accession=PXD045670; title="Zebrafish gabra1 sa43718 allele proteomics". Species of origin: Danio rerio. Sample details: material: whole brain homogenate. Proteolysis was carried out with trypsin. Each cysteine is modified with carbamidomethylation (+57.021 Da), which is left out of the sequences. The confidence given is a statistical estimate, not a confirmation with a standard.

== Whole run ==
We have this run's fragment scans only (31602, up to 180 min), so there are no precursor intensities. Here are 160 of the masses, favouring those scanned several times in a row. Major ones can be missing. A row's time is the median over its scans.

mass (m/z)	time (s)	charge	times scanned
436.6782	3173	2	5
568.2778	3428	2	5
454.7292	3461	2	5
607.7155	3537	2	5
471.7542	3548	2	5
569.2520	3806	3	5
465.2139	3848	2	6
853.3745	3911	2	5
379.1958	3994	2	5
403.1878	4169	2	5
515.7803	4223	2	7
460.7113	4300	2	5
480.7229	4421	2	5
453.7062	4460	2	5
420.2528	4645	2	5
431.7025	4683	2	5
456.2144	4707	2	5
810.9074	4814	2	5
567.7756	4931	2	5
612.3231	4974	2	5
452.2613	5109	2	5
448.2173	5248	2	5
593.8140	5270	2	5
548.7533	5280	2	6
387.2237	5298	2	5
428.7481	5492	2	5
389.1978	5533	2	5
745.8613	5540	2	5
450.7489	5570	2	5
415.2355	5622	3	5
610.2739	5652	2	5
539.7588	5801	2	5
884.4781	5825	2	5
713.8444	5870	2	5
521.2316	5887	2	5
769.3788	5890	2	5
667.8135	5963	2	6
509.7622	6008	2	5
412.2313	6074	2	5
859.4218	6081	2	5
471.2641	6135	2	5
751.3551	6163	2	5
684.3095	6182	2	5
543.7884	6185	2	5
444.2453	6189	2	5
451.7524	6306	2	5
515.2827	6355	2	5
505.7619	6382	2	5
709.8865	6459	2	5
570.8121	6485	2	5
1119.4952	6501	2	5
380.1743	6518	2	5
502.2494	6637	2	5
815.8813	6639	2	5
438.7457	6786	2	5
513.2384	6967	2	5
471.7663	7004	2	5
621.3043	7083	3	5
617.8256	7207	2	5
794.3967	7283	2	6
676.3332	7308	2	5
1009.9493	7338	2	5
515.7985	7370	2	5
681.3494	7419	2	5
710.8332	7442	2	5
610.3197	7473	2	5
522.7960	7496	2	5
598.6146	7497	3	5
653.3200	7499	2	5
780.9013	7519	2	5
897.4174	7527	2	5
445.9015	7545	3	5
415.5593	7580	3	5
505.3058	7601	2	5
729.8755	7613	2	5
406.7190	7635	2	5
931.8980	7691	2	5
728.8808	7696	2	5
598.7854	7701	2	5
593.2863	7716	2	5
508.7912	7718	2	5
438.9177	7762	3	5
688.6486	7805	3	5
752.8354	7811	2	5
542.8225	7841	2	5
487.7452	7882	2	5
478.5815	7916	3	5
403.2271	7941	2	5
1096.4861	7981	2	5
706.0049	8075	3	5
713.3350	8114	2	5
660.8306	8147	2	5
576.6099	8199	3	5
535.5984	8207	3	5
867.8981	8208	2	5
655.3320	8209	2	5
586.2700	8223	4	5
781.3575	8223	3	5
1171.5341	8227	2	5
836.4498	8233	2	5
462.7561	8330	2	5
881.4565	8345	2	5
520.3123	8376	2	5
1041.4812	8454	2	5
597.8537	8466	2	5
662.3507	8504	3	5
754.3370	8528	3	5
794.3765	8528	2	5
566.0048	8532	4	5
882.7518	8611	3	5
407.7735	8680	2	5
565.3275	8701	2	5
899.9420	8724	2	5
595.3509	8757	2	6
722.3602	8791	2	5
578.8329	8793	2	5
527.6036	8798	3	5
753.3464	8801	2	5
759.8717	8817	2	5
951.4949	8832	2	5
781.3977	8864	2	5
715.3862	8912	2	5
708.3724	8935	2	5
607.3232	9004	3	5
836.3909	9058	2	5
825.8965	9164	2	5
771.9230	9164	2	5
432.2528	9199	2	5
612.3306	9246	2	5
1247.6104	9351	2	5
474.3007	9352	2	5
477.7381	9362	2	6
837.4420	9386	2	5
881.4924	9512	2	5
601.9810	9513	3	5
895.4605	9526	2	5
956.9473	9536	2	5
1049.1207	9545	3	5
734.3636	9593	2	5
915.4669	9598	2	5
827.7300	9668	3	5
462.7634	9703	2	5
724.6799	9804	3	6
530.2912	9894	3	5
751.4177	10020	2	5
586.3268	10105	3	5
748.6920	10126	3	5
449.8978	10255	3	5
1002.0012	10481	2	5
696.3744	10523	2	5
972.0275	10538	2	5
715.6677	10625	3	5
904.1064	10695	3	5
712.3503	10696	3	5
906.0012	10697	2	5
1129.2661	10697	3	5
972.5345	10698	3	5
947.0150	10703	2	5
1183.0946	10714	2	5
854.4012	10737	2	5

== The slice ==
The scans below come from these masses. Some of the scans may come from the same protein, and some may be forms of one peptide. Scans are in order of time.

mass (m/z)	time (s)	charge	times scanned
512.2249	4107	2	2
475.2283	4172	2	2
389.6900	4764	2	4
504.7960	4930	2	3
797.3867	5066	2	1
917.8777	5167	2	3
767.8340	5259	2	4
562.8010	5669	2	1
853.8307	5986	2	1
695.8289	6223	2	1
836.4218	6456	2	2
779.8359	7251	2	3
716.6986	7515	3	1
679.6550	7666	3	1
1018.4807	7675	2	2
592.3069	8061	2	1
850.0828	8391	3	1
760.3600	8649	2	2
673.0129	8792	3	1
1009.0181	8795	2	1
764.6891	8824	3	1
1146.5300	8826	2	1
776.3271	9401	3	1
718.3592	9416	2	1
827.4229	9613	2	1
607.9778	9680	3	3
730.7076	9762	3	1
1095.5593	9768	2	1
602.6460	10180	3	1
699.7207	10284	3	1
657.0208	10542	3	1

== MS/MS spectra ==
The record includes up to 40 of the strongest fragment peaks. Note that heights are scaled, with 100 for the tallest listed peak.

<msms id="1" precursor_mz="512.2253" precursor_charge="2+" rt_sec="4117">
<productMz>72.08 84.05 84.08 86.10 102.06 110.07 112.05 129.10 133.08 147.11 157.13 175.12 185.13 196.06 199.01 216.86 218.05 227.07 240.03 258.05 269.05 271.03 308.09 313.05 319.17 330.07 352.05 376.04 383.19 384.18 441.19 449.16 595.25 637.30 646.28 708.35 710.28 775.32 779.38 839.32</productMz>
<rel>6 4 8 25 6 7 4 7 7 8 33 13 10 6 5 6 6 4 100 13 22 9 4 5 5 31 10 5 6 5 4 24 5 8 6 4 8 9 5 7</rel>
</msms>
Call: ALEDEM[Oxidation]SGR
Assignment confidence: almost certain
From: Spectrin beta chain (sptbn1, A0AB13A3L2)
Ions assigned: 157.13 is a2, 86.10 is imm L/I, 175.12 is y1, 185.13 is b2, 775.32 is y7-64, 710.28 is y6, 839.32 is y7, 646.28 is y6-64, 102.06 is imm E, 319.17 is y3, 595.25 is y5, 84.05 is imm E-18

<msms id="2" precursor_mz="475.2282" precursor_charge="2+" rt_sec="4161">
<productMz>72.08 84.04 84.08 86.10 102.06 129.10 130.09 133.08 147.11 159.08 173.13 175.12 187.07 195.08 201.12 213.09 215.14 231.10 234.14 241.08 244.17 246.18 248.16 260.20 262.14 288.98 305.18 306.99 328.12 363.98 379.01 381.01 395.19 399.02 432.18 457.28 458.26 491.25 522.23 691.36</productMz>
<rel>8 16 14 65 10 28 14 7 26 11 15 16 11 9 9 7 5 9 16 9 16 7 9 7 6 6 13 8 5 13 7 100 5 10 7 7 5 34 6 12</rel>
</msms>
Call: EESLGEASK
Assignment confidence: almost certain
From: Spectrin beta chain (sptbn1, A0AB13A3L2)
Ions assigned: 86.10 is imm L/I, 491.25 is y5, 129.10 is y1-18, 147.11 is y1, 84.04 is imm E-18, 234.14 is y2, 84.08 is imm K-17, 130.09 is y1-17, 305.18 is y3, 691.36 is y7, 102.06 is a1, 241.08 is b2-18, 231.10 is a2, 328.12 is b3-18

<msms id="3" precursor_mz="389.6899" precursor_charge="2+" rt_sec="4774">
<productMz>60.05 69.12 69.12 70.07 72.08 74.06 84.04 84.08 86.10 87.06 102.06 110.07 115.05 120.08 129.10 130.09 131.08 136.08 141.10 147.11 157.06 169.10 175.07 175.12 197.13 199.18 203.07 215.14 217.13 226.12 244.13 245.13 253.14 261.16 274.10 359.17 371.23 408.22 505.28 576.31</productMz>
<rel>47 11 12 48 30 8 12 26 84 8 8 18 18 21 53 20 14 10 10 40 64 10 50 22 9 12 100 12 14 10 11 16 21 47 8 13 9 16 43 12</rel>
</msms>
Call: SDAPFNK
Assignment confidence: almost certain
From: Ribosomal protein L18 (rpl18, Q6DGL0)
Ions assigned: 203.07 is b2, 129.10 is y1-18, 175.07 is a2, 70.07 is imm P, 261.16 is y2, 60.05 is a1, 505.28 is y4, 147.11 is y1, 84.08 is imm K-17, 253.14 is y4(2+), 120.08 is imm F, 130.09 is y1-17, 408.22 is y3, 245.13 is PF internal, 217.13 is PF-28 internal, 359.17 is PFN internal, 576.31 is y5, 244.13 is y2-17, 141.10 is AP-28 internal, 169.10 is AP internal, 87.06 is imm N, 274.10 is b3

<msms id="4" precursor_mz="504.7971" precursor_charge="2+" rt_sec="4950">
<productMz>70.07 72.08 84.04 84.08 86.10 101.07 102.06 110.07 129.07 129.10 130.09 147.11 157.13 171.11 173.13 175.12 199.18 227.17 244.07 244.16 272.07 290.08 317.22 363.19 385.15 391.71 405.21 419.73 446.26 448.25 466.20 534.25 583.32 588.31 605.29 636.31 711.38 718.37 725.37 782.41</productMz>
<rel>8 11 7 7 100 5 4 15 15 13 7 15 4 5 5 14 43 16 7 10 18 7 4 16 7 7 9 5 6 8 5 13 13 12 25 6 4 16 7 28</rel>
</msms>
Call: LLAQHEGIK
Assignment confidence: almost certain
From: Spectrin beta chain (sptbn1, A0AB13A3L2)
Ions assigned: 86.10 is imm L/I, 199.18 is a2, 782.41 is y7, 227.17 is b2, 147.11 is y1, 110.07 is imm H, 583.32 is y5, 129.10 is y1-18, 448.25 is y8(2+), 84.08 is imm K-17, 391.71 is y7(2+), 130.09 is y1-17, 84.04 is imm E-18, 446.26 is y4, 101.07 is imm Q, 171.11 is GI internal, 466.20 is AQHE internal, 102.06 is imm E, 711.38 is y6, 317.22 is y3
Probably co-isolated: ECLAETER, 2+, precursor 504.23. Ions: 175.12 is y1, 290.08 is b2, 405.21 is y3, 534.25 is y4, 605.29 is y5, 718.37 is y6

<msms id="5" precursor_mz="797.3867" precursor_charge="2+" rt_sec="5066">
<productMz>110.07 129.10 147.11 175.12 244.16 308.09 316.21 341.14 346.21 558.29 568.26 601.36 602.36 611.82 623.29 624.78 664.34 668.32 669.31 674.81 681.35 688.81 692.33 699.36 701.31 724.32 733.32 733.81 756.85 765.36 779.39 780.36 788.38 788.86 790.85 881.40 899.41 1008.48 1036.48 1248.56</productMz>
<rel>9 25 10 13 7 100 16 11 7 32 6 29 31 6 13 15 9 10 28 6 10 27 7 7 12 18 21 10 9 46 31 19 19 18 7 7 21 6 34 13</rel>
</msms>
Call: GEADRLAGEHPDQAK
Assignment confidence: highly likely
From: Spectrin beta chain (sptbn1, A0AB13A3L2)
Ions assigned: 1036.48 is b10, 558.29 is y5, 688.81 is b13(2+), 129.10 is y1-18, 899.41 is b9, 788.38 is prec-18(2+), 788.86 is prec-17(2+), 724.32 is b14(2+), 624.78 is b12(2+), 1248.56 is b12, 341.14 is PDQ internal, 147.11 is y1, 110.07 is imm H, 881.40 is y8, 346.21 is y3, 1008.48 is a10

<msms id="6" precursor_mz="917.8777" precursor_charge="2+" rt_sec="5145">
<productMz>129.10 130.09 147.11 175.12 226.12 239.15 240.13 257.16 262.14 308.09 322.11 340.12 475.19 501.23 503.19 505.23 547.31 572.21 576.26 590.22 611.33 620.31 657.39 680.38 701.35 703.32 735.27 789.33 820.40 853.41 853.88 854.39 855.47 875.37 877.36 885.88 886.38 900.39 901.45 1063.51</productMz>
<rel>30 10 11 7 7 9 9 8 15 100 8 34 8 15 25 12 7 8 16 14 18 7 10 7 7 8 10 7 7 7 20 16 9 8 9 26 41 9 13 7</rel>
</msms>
Call: KQEDFM[Oxidation]TTM[Oxidation]DANEDK
Assignment confidence: highly likely
From: Spectrin beta chain (sptbn1, A0AB13A3L2)
Ions assigned: 886.38 is prec-64(2+) isotope, 129.10 is y1-18, 885.88 is prec-64(2+), 576.26 is y5, 501.23 is b4, 262.14 is y2, 505.23 is y4, 147.11 is y1, 130.09 is y1-17, 240.13 is b2-17, 239.15 is b2-18, 257.16 is b2

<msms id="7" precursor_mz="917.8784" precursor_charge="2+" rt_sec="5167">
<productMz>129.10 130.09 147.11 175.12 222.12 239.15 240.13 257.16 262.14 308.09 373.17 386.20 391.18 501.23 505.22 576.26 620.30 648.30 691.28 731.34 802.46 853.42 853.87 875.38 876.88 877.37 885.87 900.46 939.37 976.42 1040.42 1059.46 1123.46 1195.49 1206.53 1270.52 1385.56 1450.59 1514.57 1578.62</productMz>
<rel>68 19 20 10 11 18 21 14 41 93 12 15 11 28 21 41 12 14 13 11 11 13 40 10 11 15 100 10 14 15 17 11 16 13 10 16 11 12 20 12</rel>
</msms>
Same precursor as scan 6 and at about the same time. Shared peaks include that scan's b2, b4, y1, y2, y4 and y5.
Call: KQEDFM[Oxidation]TTM[Oxidation]DANEDK
Assignment confidence: almost certain
From: Spectrin beta chain (sptbn1, A0AB13A3L2)
Ions assigned: 885.87 is prec-64(2+), 129.10 is y1-18, 262.14 is y2, 576.26 is y5, 501.23 is b4, 240.13 is b2-17, 505.22 is y4, 147.11 is y1, 130.09 is y1-17, 239.15 is b2-18, 1040.42 is y9, 1270.52 is y11-64, 386.20 is b3, 976.42 is y9-64, 257.16 is b2, 939.37 is y8, 648.30 is b5, 1195.49 is b10-64, 620.30 is a5, 373.17 is y3-18, 731.34 is b6-64, 391.18 is y3

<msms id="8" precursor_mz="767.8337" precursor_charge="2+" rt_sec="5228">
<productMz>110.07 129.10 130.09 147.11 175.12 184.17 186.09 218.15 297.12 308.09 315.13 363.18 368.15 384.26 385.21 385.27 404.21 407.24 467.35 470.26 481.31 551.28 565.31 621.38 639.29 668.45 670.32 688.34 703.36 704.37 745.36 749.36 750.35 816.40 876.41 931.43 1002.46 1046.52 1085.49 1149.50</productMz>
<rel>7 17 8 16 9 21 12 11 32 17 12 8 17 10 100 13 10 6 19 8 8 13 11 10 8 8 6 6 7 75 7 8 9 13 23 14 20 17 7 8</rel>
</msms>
Call: EGQAM[Oxidation]ADAGHFGEAK
Assignment confidence: almost certain
From: Spectrin beta chain (sptbn1, A0AB13A3L2)
Ions assigned: 297.12 is b3-18, 1002.46 is y10, 368.15 is b4-18, 129.10 is y1-18, 147.11 is y1, 931.43 is y9, 551.28 is y5, 816.40 is y8, 315.13 is b3, 218.15 is y2, 404.21 is y4, 130.09 is y1-17, 1149.50 is y11, 745.36 is y7, 110.07 is imm H, 670.32 is y6-18, 688.34 is y6

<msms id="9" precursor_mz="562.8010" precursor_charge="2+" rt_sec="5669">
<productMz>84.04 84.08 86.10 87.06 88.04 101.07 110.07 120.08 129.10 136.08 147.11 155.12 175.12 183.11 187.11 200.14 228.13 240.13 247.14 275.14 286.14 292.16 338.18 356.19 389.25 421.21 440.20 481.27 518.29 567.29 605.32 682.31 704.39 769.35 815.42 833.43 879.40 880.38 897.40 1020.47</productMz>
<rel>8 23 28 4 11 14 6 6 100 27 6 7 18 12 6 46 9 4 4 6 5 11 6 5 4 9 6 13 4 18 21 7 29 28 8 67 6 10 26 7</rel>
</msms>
Call: YKEVSELTR
Assignment confidence: almost certain
From: Spectrin beta chain (sptbn1, A0AB13A3L2)
Ions assigned: 833.43 is y7, 704.39 is y6, 86.10 is imm L/I, 136.08 is imm Y, 84.08 is imm K-17, 605.32 is y5, 175.12 is y1, 481.27 is y8(2+), 292.16 is b2, 421.21 is b3, 84.04 is imm E-18, 815.42 is y7-18, 275.14 is b2-17, 518.29 is y4, 389.25 is y3
Probably co-isolated: NLQSDTQYR, 2+, precursor 562.77. Ions: 228.13 is b2, 338.18 is y2, 356.19 is b3, 567.29 is y4, 682.31 is y5, 769.35 is y6, 897.40 is y7

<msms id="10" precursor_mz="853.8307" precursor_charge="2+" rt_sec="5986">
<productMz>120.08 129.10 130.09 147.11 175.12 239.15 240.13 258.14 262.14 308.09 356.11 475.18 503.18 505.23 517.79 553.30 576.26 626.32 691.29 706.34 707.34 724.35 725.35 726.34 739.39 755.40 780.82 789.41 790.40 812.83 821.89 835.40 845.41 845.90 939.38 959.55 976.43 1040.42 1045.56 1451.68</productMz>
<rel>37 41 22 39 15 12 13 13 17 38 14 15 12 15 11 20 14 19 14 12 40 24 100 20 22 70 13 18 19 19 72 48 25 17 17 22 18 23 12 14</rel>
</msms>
Against scan 6, the neutral mass is about 128.09 Da lighter. Shared peaks include that scan's y1, y2, y4 and y5.
Call: QEDFM[Oxidation]TTM[Oxidation]DANEDK
Assignment confidence: almost certain
From: Spectrin beta chain (sptbn1, A0AB13A3L2)
Ions assigned: 129.10 is y1-18, 147.11 is y1, 120.08 is imm F, 1040.42 is y9, 130.09 is y1-17, 976.43 is y9-64, 939.38 is y8, 262.14 is y2, 505.23 is y4, 356.11 is b3-17, 576.26 is y5, 691.29 is y6, 503.18 is b4-17

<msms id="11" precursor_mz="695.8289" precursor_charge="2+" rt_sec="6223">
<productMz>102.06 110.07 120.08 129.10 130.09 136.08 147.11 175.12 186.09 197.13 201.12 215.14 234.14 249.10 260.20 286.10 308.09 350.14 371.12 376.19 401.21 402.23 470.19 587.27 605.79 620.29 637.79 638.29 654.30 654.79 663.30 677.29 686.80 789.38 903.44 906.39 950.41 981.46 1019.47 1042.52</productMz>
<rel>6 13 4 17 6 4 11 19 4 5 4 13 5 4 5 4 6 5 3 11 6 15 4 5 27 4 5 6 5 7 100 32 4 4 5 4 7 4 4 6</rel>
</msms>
Call: ELETENYHDIK
Assignment confidence: highly likely
From: Spectrin beta chain (sptbn1, A0AB13A3L2)
Ions assigned: 129.10 is y1-18, 215.14 is a2, 110.07 is imm H, 147.11 is y1, 102.06 is a1, 130.09 is y1-17, 260.20 is y2, 136.08 is imm Y, 789.38 is y6, 1019.47 is y8

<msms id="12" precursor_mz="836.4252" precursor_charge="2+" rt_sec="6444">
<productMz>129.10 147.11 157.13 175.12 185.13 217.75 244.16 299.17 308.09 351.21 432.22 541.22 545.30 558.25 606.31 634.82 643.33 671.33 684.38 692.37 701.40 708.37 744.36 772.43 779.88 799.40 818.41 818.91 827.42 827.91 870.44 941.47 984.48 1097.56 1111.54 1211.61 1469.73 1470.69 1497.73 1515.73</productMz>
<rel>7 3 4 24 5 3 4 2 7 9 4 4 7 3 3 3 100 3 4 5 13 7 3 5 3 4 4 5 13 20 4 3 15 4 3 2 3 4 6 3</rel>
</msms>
Call: LASDGNINADRIQER
Assignment confidence: almost certain
From: Spectrin beta chain (sptbn1, A0AB13A3L2)
Ions assigned: 643.33 is y11(2+), 175.12 is y1, 827.91 is prec-17(2+), 984.48 is y8-17, 827.42 is prec-18(2+), 701.40 is y5, 545.30 is y4, 1497.73 is b14, 185.13 is b2, 870.44 is y7-17, 157.13 is a2, 684.38 is y5-17, 799.40 is y6-17, 432.22 is y3, 244.16 is a3, 541.22 is b6-17, 1470.69 is y13-17, 744.36 is y13(2+), 558.25 is b6, 671.33 is b7, 606.31 is y10-17(2+), 634.82 is y11-17(2+), 779.88 is y14(2+), 1469.73 is a14, 1211.61 is y10-17, 299.17 is INA internal

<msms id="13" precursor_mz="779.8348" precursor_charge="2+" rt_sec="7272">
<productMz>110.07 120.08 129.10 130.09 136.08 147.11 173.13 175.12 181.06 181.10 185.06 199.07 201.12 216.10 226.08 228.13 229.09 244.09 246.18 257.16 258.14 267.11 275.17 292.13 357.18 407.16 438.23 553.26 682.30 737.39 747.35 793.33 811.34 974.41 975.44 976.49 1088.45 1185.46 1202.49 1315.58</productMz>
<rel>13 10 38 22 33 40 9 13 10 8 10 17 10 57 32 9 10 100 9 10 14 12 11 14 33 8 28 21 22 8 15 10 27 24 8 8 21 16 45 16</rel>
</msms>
Call: NEINNYEEDYQK
Assignment confidence: almost certain
From: Spectrin beta chain (sptbn1, A0AB13A3L2)
Ions assigned: 244.09 is b2, 216.10 is a2, 1202.49 is y9, 147.11 is y1, 129.10 is y1-18, 357.18 is b3, 136.08 is imm Y, 226.08 is b2-18, 438.23 is y3, 811.34 is y6, 974.41 is y7, 682.30 is y5, 130.09 is y1-17, 553.26 is y4, 1088.45 is y8, 1315.58 is y10, 1185.46 is y9-17, 292.13 is YQ internal, 258.14 is y2-17, 275.17 is y2, 229.09 is NN internal, 257.16 is y2-18, 793.33 is y6-18, 228.13 is IN internal, 407.16 is NYE internal

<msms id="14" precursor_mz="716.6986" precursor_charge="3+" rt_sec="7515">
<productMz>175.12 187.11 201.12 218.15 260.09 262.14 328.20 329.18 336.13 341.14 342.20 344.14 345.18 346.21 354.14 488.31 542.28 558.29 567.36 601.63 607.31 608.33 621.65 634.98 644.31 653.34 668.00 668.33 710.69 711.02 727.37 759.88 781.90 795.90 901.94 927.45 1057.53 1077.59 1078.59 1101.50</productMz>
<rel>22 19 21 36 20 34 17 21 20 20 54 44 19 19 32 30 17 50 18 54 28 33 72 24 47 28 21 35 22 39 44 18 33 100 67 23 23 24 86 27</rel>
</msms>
Relative to scan 5, the neutral mass is about 554.32 Da heavier. Shared peaks include scan 5's y3 and y5. Moved by the same mass, divided by the ion's charge: scan 5's b12(2+) to 901.94 (b17(2+) here).
Call: LGDLRGEADRLAGEHPDQAK
Assignment confidence: highly likely
From: Spectrin beta chain (sptbn1, A0AB13A3L2)
Ions assigned: 795.90 is b15(2+), 621.65 is y17(3+), 901.94 is b17(2+), 558.29 is y5, 727.37 is b14(2+), 711.02 is prec-17(3+), 218.15 is y2, 927.45 is b9, 710.69 is prec-18(3+), 329.18 is y3-17, 201.12 is y2-17, 341.14 is PDQ internal, 346.21 is y3, 328.20 is y3-18, 542.28 is b10(2+)

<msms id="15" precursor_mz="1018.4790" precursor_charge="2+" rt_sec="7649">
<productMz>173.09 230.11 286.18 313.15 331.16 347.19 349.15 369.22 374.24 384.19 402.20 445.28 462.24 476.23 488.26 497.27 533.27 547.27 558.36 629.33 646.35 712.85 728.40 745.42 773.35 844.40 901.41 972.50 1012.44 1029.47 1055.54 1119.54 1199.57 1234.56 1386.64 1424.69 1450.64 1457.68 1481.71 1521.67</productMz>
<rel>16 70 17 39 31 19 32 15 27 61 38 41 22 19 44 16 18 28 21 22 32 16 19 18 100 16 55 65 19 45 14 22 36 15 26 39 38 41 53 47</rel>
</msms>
Call: TQTAIASEDM[Oxidation]PNTLAEAEK
Assignment confidence: almost certain
From: Spectrin beta chain (sptbn1, A0AB13A3L2)
Ions assigned: 230.11 is b2, 972.50 is y9, 384.19 is b4-18, 1521.67 is y14, 1457.68 is y14-64, 313.15 is b3-18, 1450.64 is y13, 402.20 is b4, 331.16 is b3, 1386.64 is y13-64, 1119.54 is y10, 476.23 is y4, 347.19 is y3, 286.18 is TAI internal, 173.09 is TA internal, 844.40 is y16-18(2+), 497.27 is b5-18, 1234.56 is y11, 1055.54 is y10-64

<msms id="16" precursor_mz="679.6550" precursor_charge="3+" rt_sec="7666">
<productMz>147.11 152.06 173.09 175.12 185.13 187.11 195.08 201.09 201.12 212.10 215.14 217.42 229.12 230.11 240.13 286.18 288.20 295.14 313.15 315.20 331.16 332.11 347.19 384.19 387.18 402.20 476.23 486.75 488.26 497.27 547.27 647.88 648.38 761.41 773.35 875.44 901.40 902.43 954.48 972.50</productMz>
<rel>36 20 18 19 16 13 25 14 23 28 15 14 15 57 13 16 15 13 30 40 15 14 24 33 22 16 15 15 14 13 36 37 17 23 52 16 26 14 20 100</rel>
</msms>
Call: TQTAIASEDM[Oxidation]PNTLAEAEK at M+1
Assignment confidence: almost certain
From: Spectrin beta chain (sptbn1, A0AB13A3L2)
Ions assigned: 972.50 is y9, 230.11 is b2, 547.27 is y5, 147.11 is y1, 384.19 is b4-18, 313.15 is b3-18, 212.10 is b2-18, 347.19 is y3, 761.41 is y7, 954.48 is y9-18, 173.09 is TA internal, 286.18 is TAI internal, 402.20 is b4, 875.44 is y8, 185.13 is AI internal, 476.23 is y4, 215.14 is TL internal, 486.75 is y9(2+), 331.16 is b3, 332.11 is SED internal, 201.09 is AE internal, 497.27 is b5-18

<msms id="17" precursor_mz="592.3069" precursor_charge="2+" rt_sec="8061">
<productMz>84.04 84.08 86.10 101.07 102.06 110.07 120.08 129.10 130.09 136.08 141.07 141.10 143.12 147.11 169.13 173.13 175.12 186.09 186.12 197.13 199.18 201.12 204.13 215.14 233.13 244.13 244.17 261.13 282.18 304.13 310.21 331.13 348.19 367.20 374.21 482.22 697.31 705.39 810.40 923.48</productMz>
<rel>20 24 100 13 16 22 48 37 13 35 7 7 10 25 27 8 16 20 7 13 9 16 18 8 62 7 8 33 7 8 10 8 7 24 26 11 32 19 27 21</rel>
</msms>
Call: M[Oxidation]LLLSQDYGK
Assignment confidence: almost certain
From: Spectrin beta chain (sptbn1, A0AB13A3L2)
Ions assigned: 86.10 is imm L/I, 233.13 is a2, 129.10 is y1-18, 136.08 is imm Y, 261.13 is b2, 697.31 is y6, 810.40 is y7, 374.21 is b3, 147.11 is y1, 367.20 is y3, 84.08 is imm K-17, 923.48 is y8, 84.04 is imm Q-17, 204.13 is y2, 201.12 is LS internal, 197.13 is b2-64, 101.07 is imm Q, 130.09 is y1-17, 482.22 is y4, 310.21 is b3-64, 331.13 is SQD internal, 173.13 is LS-28 internal, 186.12 is y2-18

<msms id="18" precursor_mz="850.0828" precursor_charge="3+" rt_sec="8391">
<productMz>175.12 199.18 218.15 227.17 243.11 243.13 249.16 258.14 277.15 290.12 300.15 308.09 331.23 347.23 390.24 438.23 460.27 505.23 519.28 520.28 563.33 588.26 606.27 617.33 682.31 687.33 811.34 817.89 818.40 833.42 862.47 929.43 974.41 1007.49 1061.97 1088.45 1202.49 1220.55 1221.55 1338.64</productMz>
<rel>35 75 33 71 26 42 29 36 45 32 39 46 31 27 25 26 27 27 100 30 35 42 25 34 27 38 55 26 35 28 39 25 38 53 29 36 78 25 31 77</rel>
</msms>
Relative to scan 13, the neutral mass is about 989.57 Da heavier. The peaks in common include scan 13's y3, y5, y6, y7, y8 and y9.
Call: LLAQHEGIKNEINNYEEDYQK
Assignment confidence: almost certain
From: Spectrin beta chain (sptbn1, A0AB13A3L2)
Ions assigned: 1202.49 is y9, 199.18 is a2, 227.17 is b2, 811.34 is y6, 862.47 is b8, 300.15 is EGI internal, 974.41 is y7, 258.14 is y2-17, 1088.45 is y8, 563.33 is b5, 617.33 is b11(2+), 1061.97 is y17(2+), 682.31 is y5, 438.23 is y3

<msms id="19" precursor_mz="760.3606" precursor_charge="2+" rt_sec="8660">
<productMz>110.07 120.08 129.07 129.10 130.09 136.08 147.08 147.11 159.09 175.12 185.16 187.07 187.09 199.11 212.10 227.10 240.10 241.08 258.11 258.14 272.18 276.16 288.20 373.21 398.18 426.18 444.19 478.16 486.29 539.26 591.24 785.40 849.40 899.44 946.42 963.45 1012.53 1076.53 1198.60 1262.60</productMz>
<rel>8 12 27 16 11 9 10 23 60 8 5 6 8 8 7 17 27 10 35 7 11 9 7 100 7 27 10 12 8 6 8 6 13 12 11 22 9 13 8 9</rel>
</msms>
Call: EQWLNSM[Oxidation]EIPEK
Assignment confidence: almost certain
From: Spectrin beta chain (sptbn1, A0AB13A3L2)
Ions assigned: 373.21 is y3, 159.09 is imm W, 258.11 is b2, 426.18 is b3-18, 240.10 is b2-18, 147.11 is y1, 963.45 is y8, 227.10 is PE internal, 129.10 is y1-18, 1076.53 is y9, 849.40 is y7, 899.44 is y8-64, 478.16 is NSM[Oxidation]E internal, 130.09 is y1-17, 946.42 is y8-17, 241.08 is b2-17, 444.19 is b3, 1262.60 is y10, 276.16 is y2, 1012.53 is y9-64, 199.11 is PE-28 internal, 486.29 is y4, 258.14 is y2-18, 785.40 is y7-64, 539.26 is b4-18

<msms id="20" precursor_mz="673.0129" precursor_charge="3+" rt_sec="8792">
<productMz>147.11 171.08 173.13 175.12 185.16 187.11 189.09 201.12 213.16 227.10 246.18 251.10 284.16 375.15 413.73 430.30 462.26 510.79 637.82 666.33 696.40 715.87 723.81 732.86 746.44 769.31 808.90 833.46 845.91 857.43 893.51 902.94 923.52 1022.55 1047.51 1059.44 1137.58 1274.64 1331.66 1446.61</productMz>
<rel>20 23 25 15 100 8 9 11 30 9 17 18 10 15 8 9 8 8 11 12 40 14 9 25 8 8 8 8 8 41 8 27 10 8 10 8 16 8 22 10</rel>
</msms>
Call: IVSTADVGHDEFSTQALVK
Assignment confidence: almost certain
From: Spectrin beta chain (sptbn1, A0AB13A3L2)
Ions assigned: 185.16 is a2, 213.16 is b2, 902.94 is y17(2+), 171.08 is ST-18 internal, 1331.66 is y12, 147.11 is y1, 246.18 is y2, 1137.58 is y10, 375.15 is STAD internal, 715.87 is y13(2+), 666.33 is y12(2+), 637.82 is y11(2+), 430.30 is y4, 189.09 is ST internal, 893.51 is y8, 746.44 is y7, 1022.55 is y9, 808.90 is y15(2+), 187.11 is VS internal, 1274.64 is y11

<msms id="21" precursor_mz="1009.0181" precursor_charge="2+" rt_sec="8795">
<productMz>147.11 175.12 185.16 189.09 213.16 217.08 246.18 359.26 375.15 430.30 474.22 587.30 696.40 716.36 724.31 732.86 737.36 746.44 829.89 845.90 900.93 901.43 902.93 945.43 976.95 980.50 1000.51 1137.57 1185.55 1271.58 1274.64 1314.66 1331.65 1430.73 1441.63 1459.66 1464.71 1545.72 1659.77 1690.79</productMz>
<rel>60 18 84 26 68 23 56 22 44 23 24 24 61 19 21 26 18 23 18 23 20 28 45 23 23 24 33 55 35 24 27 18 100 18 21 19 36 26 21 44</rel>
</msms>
Same neutral mass as scan 20, in a different charge state and at about the same time. Shared peaks include that scan's y1, y2, y4, y7, y10, y11, y12 and y17(2+).
Call: IVSTADVGHDEFSTQALVK
Assignment confidence: almost certain
From: Spectrin beta chain (sptbn1, A0AB13A3L2)
Ions assigned: 1331.65 is y12, 185.16 is a2, 213.16 is b2, 147.11 is y1, 246.18 is y2, 1137.57 is y10, 902.93 is y17(2+), 375.15 is STAD internal, 1000.51 is prec-17(2+), 1274.64 is y11, 1545.72 is y14, 189.09 is ST internal, 587.30 is b6, 1271.58 is b12, 430.30 is y4, 746.44 is y7, 359.26 is y3, 1441.63 is b14-18, 1459.66 is b14, 1430.73 is y13, 829.89 is b16(2+)

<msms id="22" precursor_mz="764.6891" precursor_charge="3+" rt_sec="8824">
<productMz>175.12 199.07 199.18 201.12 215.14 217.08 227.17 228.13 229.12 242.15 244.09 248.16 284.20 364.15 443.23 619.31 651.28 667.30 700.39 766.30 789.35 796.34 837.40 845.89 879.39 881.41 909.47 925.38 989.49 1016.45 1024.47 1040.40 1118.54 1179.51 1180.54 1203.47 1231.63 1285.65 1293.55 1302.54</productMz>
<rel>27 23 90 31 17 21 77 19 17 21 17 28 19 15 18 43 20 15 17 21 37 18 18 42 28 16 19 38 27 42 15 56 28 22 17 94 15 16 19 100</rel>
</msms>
Call: ESLNSALGVQNYHLDCNETK
Assignment confidence: almost certain
From: Spectrin beta chain (sptbn1, A0AB13A3L2)
Ions assigned: 1016.45 is y8, 845.89 is y14(2+), 789.35 is y13(2+), 248.16 is y2, 879.39 is y7, 199.07 is b2-18, 1179.51 is y9, 766.30 is y6, 217.08 is b2, 242.15 is ALG internal, 651.28 is y5, 1293.55 is y10, 881.41 is y15(2+)

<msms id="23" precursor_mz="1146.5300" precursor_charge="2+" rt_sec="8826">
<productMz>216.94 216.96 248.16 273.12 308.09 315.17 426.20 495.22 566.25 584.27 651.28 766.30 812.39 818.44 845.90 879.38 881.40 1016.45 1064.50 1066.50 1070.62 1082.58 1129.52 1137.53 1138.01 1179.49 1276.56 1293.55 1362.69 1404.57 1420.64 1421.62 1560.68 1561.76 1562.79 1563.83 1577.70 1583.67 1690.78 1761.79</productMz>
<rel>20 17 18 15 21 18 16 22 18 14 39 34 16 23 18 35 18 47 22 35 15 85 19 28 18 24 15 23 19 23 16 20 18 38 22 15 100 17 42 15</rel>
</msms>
Same neutral mass as scan 22, at another charge and at about the same time. Shared peaks include scan 22's y2, y5, y6, y7, y8, y9, y10 and y14(2+).
Call: ESLNSALGVQNYHLDCNETK
Assignment confidence: almost certain
From: Spectrin beta chain (sptbn1, A0AB13A3L2)
Ions assigned: 1577.70 is y13, 1016.45 is y8, 1690.78 is y14, 651.28 is y5, 879.38 is y7, 766.30 is y6, 1137.53 is prec-18(2+), 1179.49 is y9, 1404.57 is y11-17, 1293.55 is y10, 1421.62 is y11, 1138.01 is prec-17(2+), 1560.68 is y13-17, 248.16 is y2, 845.90 is y14(2+), 315.17 is SLN internal, 426.20 is b4-18, 812.39 is b15-18(2+), 273.12 is NSA internal, 584.27 is b6-18

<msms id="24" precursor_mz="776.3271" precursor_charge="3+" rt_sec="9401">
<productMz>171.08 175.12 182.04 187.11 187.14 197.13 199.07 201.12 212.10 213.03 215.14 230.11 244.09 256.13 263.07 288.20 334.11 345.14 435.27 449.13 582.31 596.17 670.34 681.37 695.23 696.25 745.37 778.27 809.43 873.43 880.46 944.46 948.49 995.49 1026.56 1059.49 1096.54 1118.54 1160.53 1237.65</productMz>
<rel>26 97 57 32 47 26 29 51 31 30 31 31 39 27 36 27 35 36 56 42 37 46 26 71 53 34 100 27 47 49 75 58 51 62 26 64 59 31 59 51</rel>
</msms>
Call: DMGEM[Dioxidation]VTQDQTDAQYM[Oxidation]FLR
Assignment confidence: about even
Alternative assignments: DM[Dioxidation]GEMVTQDQTDAQYM[Oxidation]FLR (less likely)
From: Spectrin beta chain (sptbn1, A0AB13A3L2)
Ions assigned for the leading candidate: 745.37 is y5, 175.12 is y1, 880.46 is y7-64, 681.37 is y5-64, 1059.49 is y8, 995.49 is y8-64, 1096.54 is y9-64, 1160.53 is y9, 944.46 is y7, 435.27 is y3, 695.23 is b6, 873.43 is y6, 809.43 is y6-64, 596.17 is b5, 582.31 is y4, 345.14 is TQD internal, 288.20 is y2, 778.27 is b7-18

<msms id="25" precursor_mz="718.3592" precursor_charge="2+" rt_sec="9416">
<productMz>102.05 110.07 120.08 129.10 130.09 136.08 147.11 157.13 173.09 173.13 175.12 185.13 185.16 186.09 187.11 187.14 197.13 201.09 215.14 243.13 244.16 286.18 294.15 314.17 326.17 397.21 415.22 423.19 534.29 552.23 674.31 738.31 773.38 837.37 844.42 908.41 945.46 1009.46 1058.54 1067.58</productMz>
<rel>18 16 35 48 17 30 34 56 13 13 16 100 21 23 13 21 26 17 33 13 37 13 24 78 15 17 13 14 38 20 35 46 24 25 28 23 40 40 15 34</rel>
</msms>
Call: LAEITAVWEEM[Oxidation]K
Assignment confidence: almost certain
From: Spectrin beta chain (sptbn1, A0AB13A3L2)
Ions assigned: 185.13 is b2, 314.17 is b3, 157.13 is a2, 129.10 is y1-18, 738.31 is y5, 1009.46 is y8, 945.46 is y8-64, 674.31 is y5-64, 147.11 is y1, 215.14 is IT internal, 844.42 is y7-64, 197.13 is IT-18 internal, 837.37 is y6, 294.15 is y2, 773.38 is y6-64, 908.41 is y7, 187.14 is IT-28 internal, 552.23 is y4, 102.05 is imm E, 130.09 is y1-17, 201.09 is AE internal, 423.19 is y3, 173.09 is TA internal, 286.18 is a3, 243.13 is EI internal, 415.22 is AEIT internal

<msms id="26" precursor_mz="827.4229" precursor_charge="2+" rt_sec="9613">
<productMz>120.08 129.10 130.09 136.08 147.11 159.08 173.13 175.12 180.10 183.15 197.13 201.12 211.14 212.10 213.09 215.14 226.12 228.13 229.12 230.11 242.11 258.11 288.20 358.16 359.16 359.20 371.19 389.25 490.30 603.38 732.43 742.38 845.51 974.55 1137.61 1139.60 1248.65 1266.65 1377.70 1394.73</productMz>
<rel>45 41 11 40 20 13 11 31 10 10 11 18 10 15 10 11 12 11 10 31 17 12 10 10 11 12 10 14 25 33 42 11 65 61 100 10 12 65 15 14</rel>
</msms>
Call: GTTQEYELELTTLR
Assignment confidence: almost certain
From: Uncharacterized protein ccdc136b isoform X1 (ccdc136b, A0A8M2BBU7)
Ions assigned: 1137.61 is y9, 1266.65 is y10, 845.51 is y7, 974.55 is y8, 732.43 is y6, 136.08 is imm Y, 603.38 is y5, 175.12 is y1, 230.11 is TQ internal, 490.30 is y4, 242.11 is b3-18, 1377.70 is y11-17, 212.10 is TQ-18 internal, 389.25 is y3, 159.08 is b2, 258.11 is QE internal, 1248.65 is y10-18, 215.14 is LT internal, 197.13 is LT-18 internal, 359.16 is TQE internal, 288.20 is y2

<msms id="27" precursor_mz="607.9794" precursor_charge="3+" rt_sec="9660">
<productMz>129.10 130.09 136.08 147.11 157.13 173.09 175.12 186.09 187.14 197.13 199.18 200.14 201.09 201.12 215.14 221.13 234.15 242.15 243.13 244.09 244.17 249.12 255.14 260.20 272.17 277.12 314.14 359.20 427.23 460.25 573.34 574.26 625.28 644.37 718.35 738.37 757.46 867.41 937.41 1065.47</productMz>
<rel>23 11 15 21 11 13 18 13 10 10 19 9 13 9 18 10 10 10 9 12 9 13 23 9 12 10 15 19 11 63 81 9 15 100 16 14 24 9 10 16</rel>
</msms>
Call: AGGQIM[Oxidation]TFDQLALTSPR
Assignment confidence: almost certain
From: Ribosomal protein L18 (rpl18, Q6DGL0)
Ions assigned: 644.37 is y6, 573.34 is y5, 460.25 is y4, 757.46 is y7, 255.14 is y2-17, 359.20 is y3, 215.14 is LT internal, 175.12 is y1, 1065.47 is b10, 314.14 is b4, 249.12 is TF internal, 186.09 is b3, 244.09 is DQ internal, 272.17 is y2, 427.23 is b5, 187.14 is LT-28 internal, 242.15 is QI internal, 221.13 is TF-28 internal, 197.13 is LT-18 internal, 937.41 is b9, 574.26 is b6

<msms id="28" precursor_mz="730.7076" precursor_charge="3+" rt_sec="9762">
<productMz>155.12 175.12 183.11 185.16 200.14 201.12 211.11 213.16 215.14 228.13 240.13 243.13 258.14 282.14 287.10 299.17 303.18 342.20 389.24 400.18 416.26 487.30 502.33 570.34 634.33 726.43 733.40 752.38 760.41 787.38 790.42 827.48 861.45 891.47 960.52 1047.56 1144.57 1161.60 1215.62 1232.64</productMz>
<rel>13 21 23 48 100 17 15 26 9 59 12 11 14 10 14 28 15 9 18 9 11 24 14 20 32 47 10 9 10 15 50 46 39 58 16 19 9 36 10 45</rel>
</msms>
Call: VIESTQELGNDLTGVM[Oxidation]ALQR
Assignment confidence: almost certain
From: Spectrin beta chain (sptbn1, A0AB13A3L2)
Ions assigned: 891.47 is y8, 790.42 is y7, 185.16 is a2, 726.43 is y7-64, 634.33 is y5, 213.16 is b2, 487.30 is y4, 175.12 is y1, 570.34 is y5-64, 787.38 is b7, 303.18 is y2, 287.10 is GND internal, 258.14 is TGV internal, 240.13 is TGV-18 internal, 416.26 is y3, 733.40 is y6, 1215.62 is y11-18, 342.20 is b3, 400.18 is LGND internal
Probably co-isolated: NLANSVTEEILEK, 2+, precursor 730.39. Ions: 228.13 is b2, 299.17 is b3, 389.24 is y3, 502.33 is y4, 760.41 is y6, 861.45 is y7, 960.52 is y8, 1047.56 is y9, 1161.60 is y10, 1232.64 is y11

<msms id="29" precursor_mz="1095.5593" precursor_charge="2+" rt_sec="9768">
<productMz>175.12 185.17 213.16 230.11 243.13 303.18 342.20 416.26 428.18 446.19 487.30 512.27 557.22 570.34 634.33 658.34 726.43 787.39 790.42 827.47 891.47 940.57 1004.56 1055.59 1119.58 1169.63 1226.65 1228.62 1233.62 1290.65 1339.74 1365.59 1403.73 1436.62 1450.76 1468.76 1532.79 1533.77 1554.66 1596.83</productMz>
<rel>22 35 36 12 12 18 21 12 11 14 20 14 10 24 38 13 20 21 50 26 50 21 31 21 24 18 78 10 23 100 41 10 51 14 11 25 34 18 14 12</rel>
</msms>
The same neutral mass as scan 28, at another charge and at about the same time. Shared peaks include that scan's b7, y1, y2, y3, y4, y5, y7 and y8.
Call: VIESTQELGNDLTGVM[Oxidation]ALQR
Assignment confidence: almost certain
From: Spectrin beta chain (sptbn1, A0AB13A3L2)
Ions assigned: 1290.65 is y12, 1226.65 is y12-64, 1403.73 is y13, 790.42 is y7, 891.47 is y8, 1339.74 is y13-64, 634.33 is y5, 213.16 is b2, 185.17 is a2, 1532.79 is y14, 1004.56 is y9, 827.47 is y8-64, 1468.76 is y14-64, 1119.58 is y10, 570.34 is y5-64, 1233.62 is y11, 175.12 is y1, 342.20 is b3, 787.39 is b7, 726.43 is y7-64, 487.30 is y4, 303.18 is y2, 1169.63 is y11-64, 446.19 is ESTQ internal, 512.27 is b5-18, 658.34 is b6, 416.26 is y3, 230.11 is TQ internal, 1596.83 is y15-64, 243.13 is IE internal

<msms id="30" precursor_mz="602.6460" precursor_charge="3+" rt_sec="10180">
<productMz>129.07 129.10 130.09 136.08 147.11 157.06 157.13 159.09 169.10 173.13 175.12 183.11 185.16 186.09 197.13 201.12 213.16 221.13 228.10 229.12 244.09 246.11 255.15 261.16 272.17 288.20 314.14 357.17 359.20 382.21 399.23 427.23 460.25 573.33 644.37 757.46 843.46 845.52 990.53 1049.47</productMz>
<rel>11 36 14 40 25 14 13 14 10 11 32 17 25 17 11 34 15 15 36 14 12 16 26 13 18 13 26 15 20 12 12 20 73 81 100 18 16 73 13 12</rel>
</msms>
Compared with scan 27, the neutral mass is about 16.00 Da lighter. Shared peaks include scan 27's b5, y1, y2, y3, y4, y5, y6 and y7. Moved by the same mass: that scan's b10 to 1049.47.
Call: AGGQIMTFDQLALTSPR
Assignment confidence: almost certain
From: Ribosomal protein L18 (rpl18, Q6DGL0)
Ions assigned: 644.37 is y6, 573.33 is y5, 460.25 is y4, 175.12 is y1, 255.15 is y2-17, 314.14 is b4, 359.20 is y3, 427.23 is b5, 757.46 is y7, 272.17 is y2, 186.09 is b3, 357.17 is DQL internal, 399.23 is a5, 244.09 is DQ internal, 1049.47 is b10, 129.07 is b2

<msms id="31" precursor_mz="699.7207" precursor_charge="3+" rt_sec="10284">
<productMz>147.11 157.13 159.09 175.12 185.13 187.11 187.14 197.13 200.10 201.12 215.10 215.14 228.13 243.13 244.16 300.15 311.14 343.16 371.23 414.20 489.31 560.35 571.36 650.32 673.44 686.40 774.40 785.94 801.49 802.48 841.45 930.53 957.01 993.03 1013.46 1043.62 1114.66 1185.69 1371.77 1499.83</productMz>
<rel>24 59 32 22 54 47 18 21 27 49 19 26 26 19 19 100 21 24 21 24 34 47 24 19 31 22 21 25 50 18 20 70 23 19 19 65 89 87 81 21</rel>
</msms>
Call: IADVQAQWAALEQLASVRK
Assignment confidence: almost certain
From: Spectrin beta chain (sptbn1, A0AB13A3L2)
Ions assigned: 300.15 is b3, 1114.66 is y10, 1185.69 is y11, 1371.77 is y12, 930.53 is y8, 1043.62 is y9, 157.13 is a2, 185.13 is b2, 801.49 is y7, 187.11 is SV internal, 560.35 is y5, 489.31 is y4, 159.09 is imm W, 673.44 is y6, 200.10 is QA internal, 228.13 is VQ internal, 215.14 is LE-28 internal, 785.94 is y14(2+), 343.16 is DVQ internal, 414.20 is ADVQ internal, 147.11 is y1, 957.01 is y17(2+), 686.40 is y12(2+), 1499.83 is y13, 841.45 is y15-17(2+), 215.10 is DV internal, 243.13 is LE internal

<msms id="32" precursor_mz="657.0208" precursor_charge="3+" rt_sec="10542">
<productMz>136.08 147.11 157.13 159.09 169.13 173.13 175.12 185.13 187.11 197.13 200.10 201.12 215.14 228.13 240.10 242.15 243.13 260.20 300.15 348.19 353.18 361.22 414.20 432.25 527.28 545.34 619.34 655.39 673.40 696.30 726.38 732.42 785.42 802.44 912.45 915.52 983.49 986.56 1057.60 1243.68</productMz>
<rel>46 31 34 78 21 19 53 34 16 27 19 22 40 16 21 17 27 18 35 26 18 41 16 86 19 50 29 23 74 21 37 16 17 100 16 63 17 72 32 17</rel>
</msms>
Compared with scan 31, the neutral mass is about 128.10 Da lighter. Shared peaks include that scan's b2 and b3. Moved by the same mass: scan 31's y4 to 361.22 (y3 here), y5 to 432.25 (y4 here), y6 to 545.34 (y5 here), y7 to 673.40 (y6 here), y8 to 802.44 (y7 here).
Call: IADVQAQWAALEQLASVR
Assignment confidence: almost certain
From: Spectrin beta chain (sptbn1, A0AB13A3L2)
Ions assigned: 802.44 is y7, 432.25 is y4, 159.09 is imm W, 673.40 is y6, 986.56 is y9, 915.52 is y8, 175.12 is y1, 545.34 is y5, 361.22 is y3, 215.14 is LE-28 internal, 726.38 is b7, 300.15 is b3, 157.13 is a2, 185.13 is b2, 1057.60 is y10, 243.13 is LE internal, 655.39 is y6-18, 527.28 is b5, 200.10 is QA internal, 785.42 is y7-17, 242.15 is QL internal, 1243.68 is y11, 983.49 is b9, 912.45 is b8, 187.11 is SV internal, 228.13 is VQ internal, 414.20 is ADVQ internal

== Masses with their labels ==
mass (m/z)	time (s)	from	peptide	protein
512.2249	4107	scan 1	ALEDEM[Oxidation]SGR	sptbn1
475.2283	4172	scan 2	EESLGEASK	sptbn1
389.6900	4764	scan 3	SDAPFNK	rpl18
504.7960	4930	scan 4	LLAQHEGIK	sptbn1
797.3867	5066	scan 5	GEADRLAGEHPDQAK	sptbn1
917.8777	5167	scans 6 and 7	KQEDFM[Oxidation]TTM[Oxidation]DANEDK	sptbn1
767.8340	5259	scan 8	EGQAM[Oxidation]ADAGHFGEAK	sptbn1
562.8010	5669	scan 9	YKEVSELTR	sptbn1
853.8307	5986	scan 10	QEDFM[Oxidation]TTM[Oxidation]DANEDK	sptbn1
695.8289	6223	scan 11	ELETENYHDIK	sptbn1
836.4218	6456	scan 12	LASDGNINADRIQER	sptbn1
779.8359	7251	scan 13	NEINNYEEDYQK	sptbn1
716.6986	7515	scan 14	LGDLRGEADRLAGEHPDQAK	sptbn1
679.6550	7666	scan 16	TQTAIASEDM[Oxidation]PNTLAEAEK at M+1	sptbn1
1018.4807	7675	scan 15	TQTAIASEDM[Oxidation]PNTLAEAEK	sptbn1
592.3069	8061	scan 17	M[Oxidation]LLLSQDYGK	sptbn1
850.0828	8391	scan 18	LLAQHEGIKNEINNYEEDYQK	sptbn1
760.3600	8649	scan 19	EQWLNSM[Oxidation]EIPEK	sptbn1
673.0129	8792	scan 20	IVSTADVGHDEFSTQALVK	sptbn1
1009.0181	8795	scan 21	IVSTADVGHDEFSTQALVK	sptbn1
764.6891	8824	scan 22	ESLNSALGVQNYHLDCNETK	sptbn1
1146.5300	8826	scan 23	ESLNSALGVQNYHLDCNETK	sptbn1
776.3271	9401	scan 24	DMGEM[Dioxidation]VTQDQTDAQYM[Oxidation]FLR (site uncertain)	sptbn1
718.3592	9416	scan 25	LAEITAVWEEM[Oxidation]K	sptbn1
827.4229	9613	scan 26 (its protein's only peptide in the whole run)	GTTQEYELELTTLR	ccdc136b (rests on one peptide)
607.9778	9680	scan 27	AGGQIM[Oxidation]TFDQLALTSPR	rpl18
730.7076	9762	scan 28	VIESTQELGNDLTGVM[Oxidation]ALQR	sptbn1
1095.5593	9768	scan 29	VIESTQELGNDLTGVM[Oxidation]ALQR	sptbn1
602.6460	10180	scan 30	AGGQIMTFDQLALTSPR	rpl18
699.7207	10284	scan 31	IADVQAQWAALEQLASVRK	sptbn1
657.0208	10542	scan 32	IADVQAQWAALEQLASVR	sptbn1

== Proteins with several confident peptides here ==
- Scans 1, 2, 4, 5, 6, 7, 8, 9, 10, 11, 12, 13, 14, 15, 16, 17, 18, 19, 20, 21, 22, 23, 24, 25, 28, 29, 31 and 32: 23 peptides of Spectrin beta chain (sptbn1, A0AB13A3L2). These scans cover residues 408-418, 470-479, 603-611, 621-635, 640-658, 687-705, 752-760, 790-801, 870-889, 898-917, 933-952, 958-969, 976-984, 1002-1041, 1044-1062, 1131-1145 and 1156-1170 of its 2272 residues.
- Scans 3, 27 and 30: 2 peptides of Ribosomal protein L18 (rpl18, Q6DGL0). These scans cover residues 39-45 and 116-132 of its 182 residues.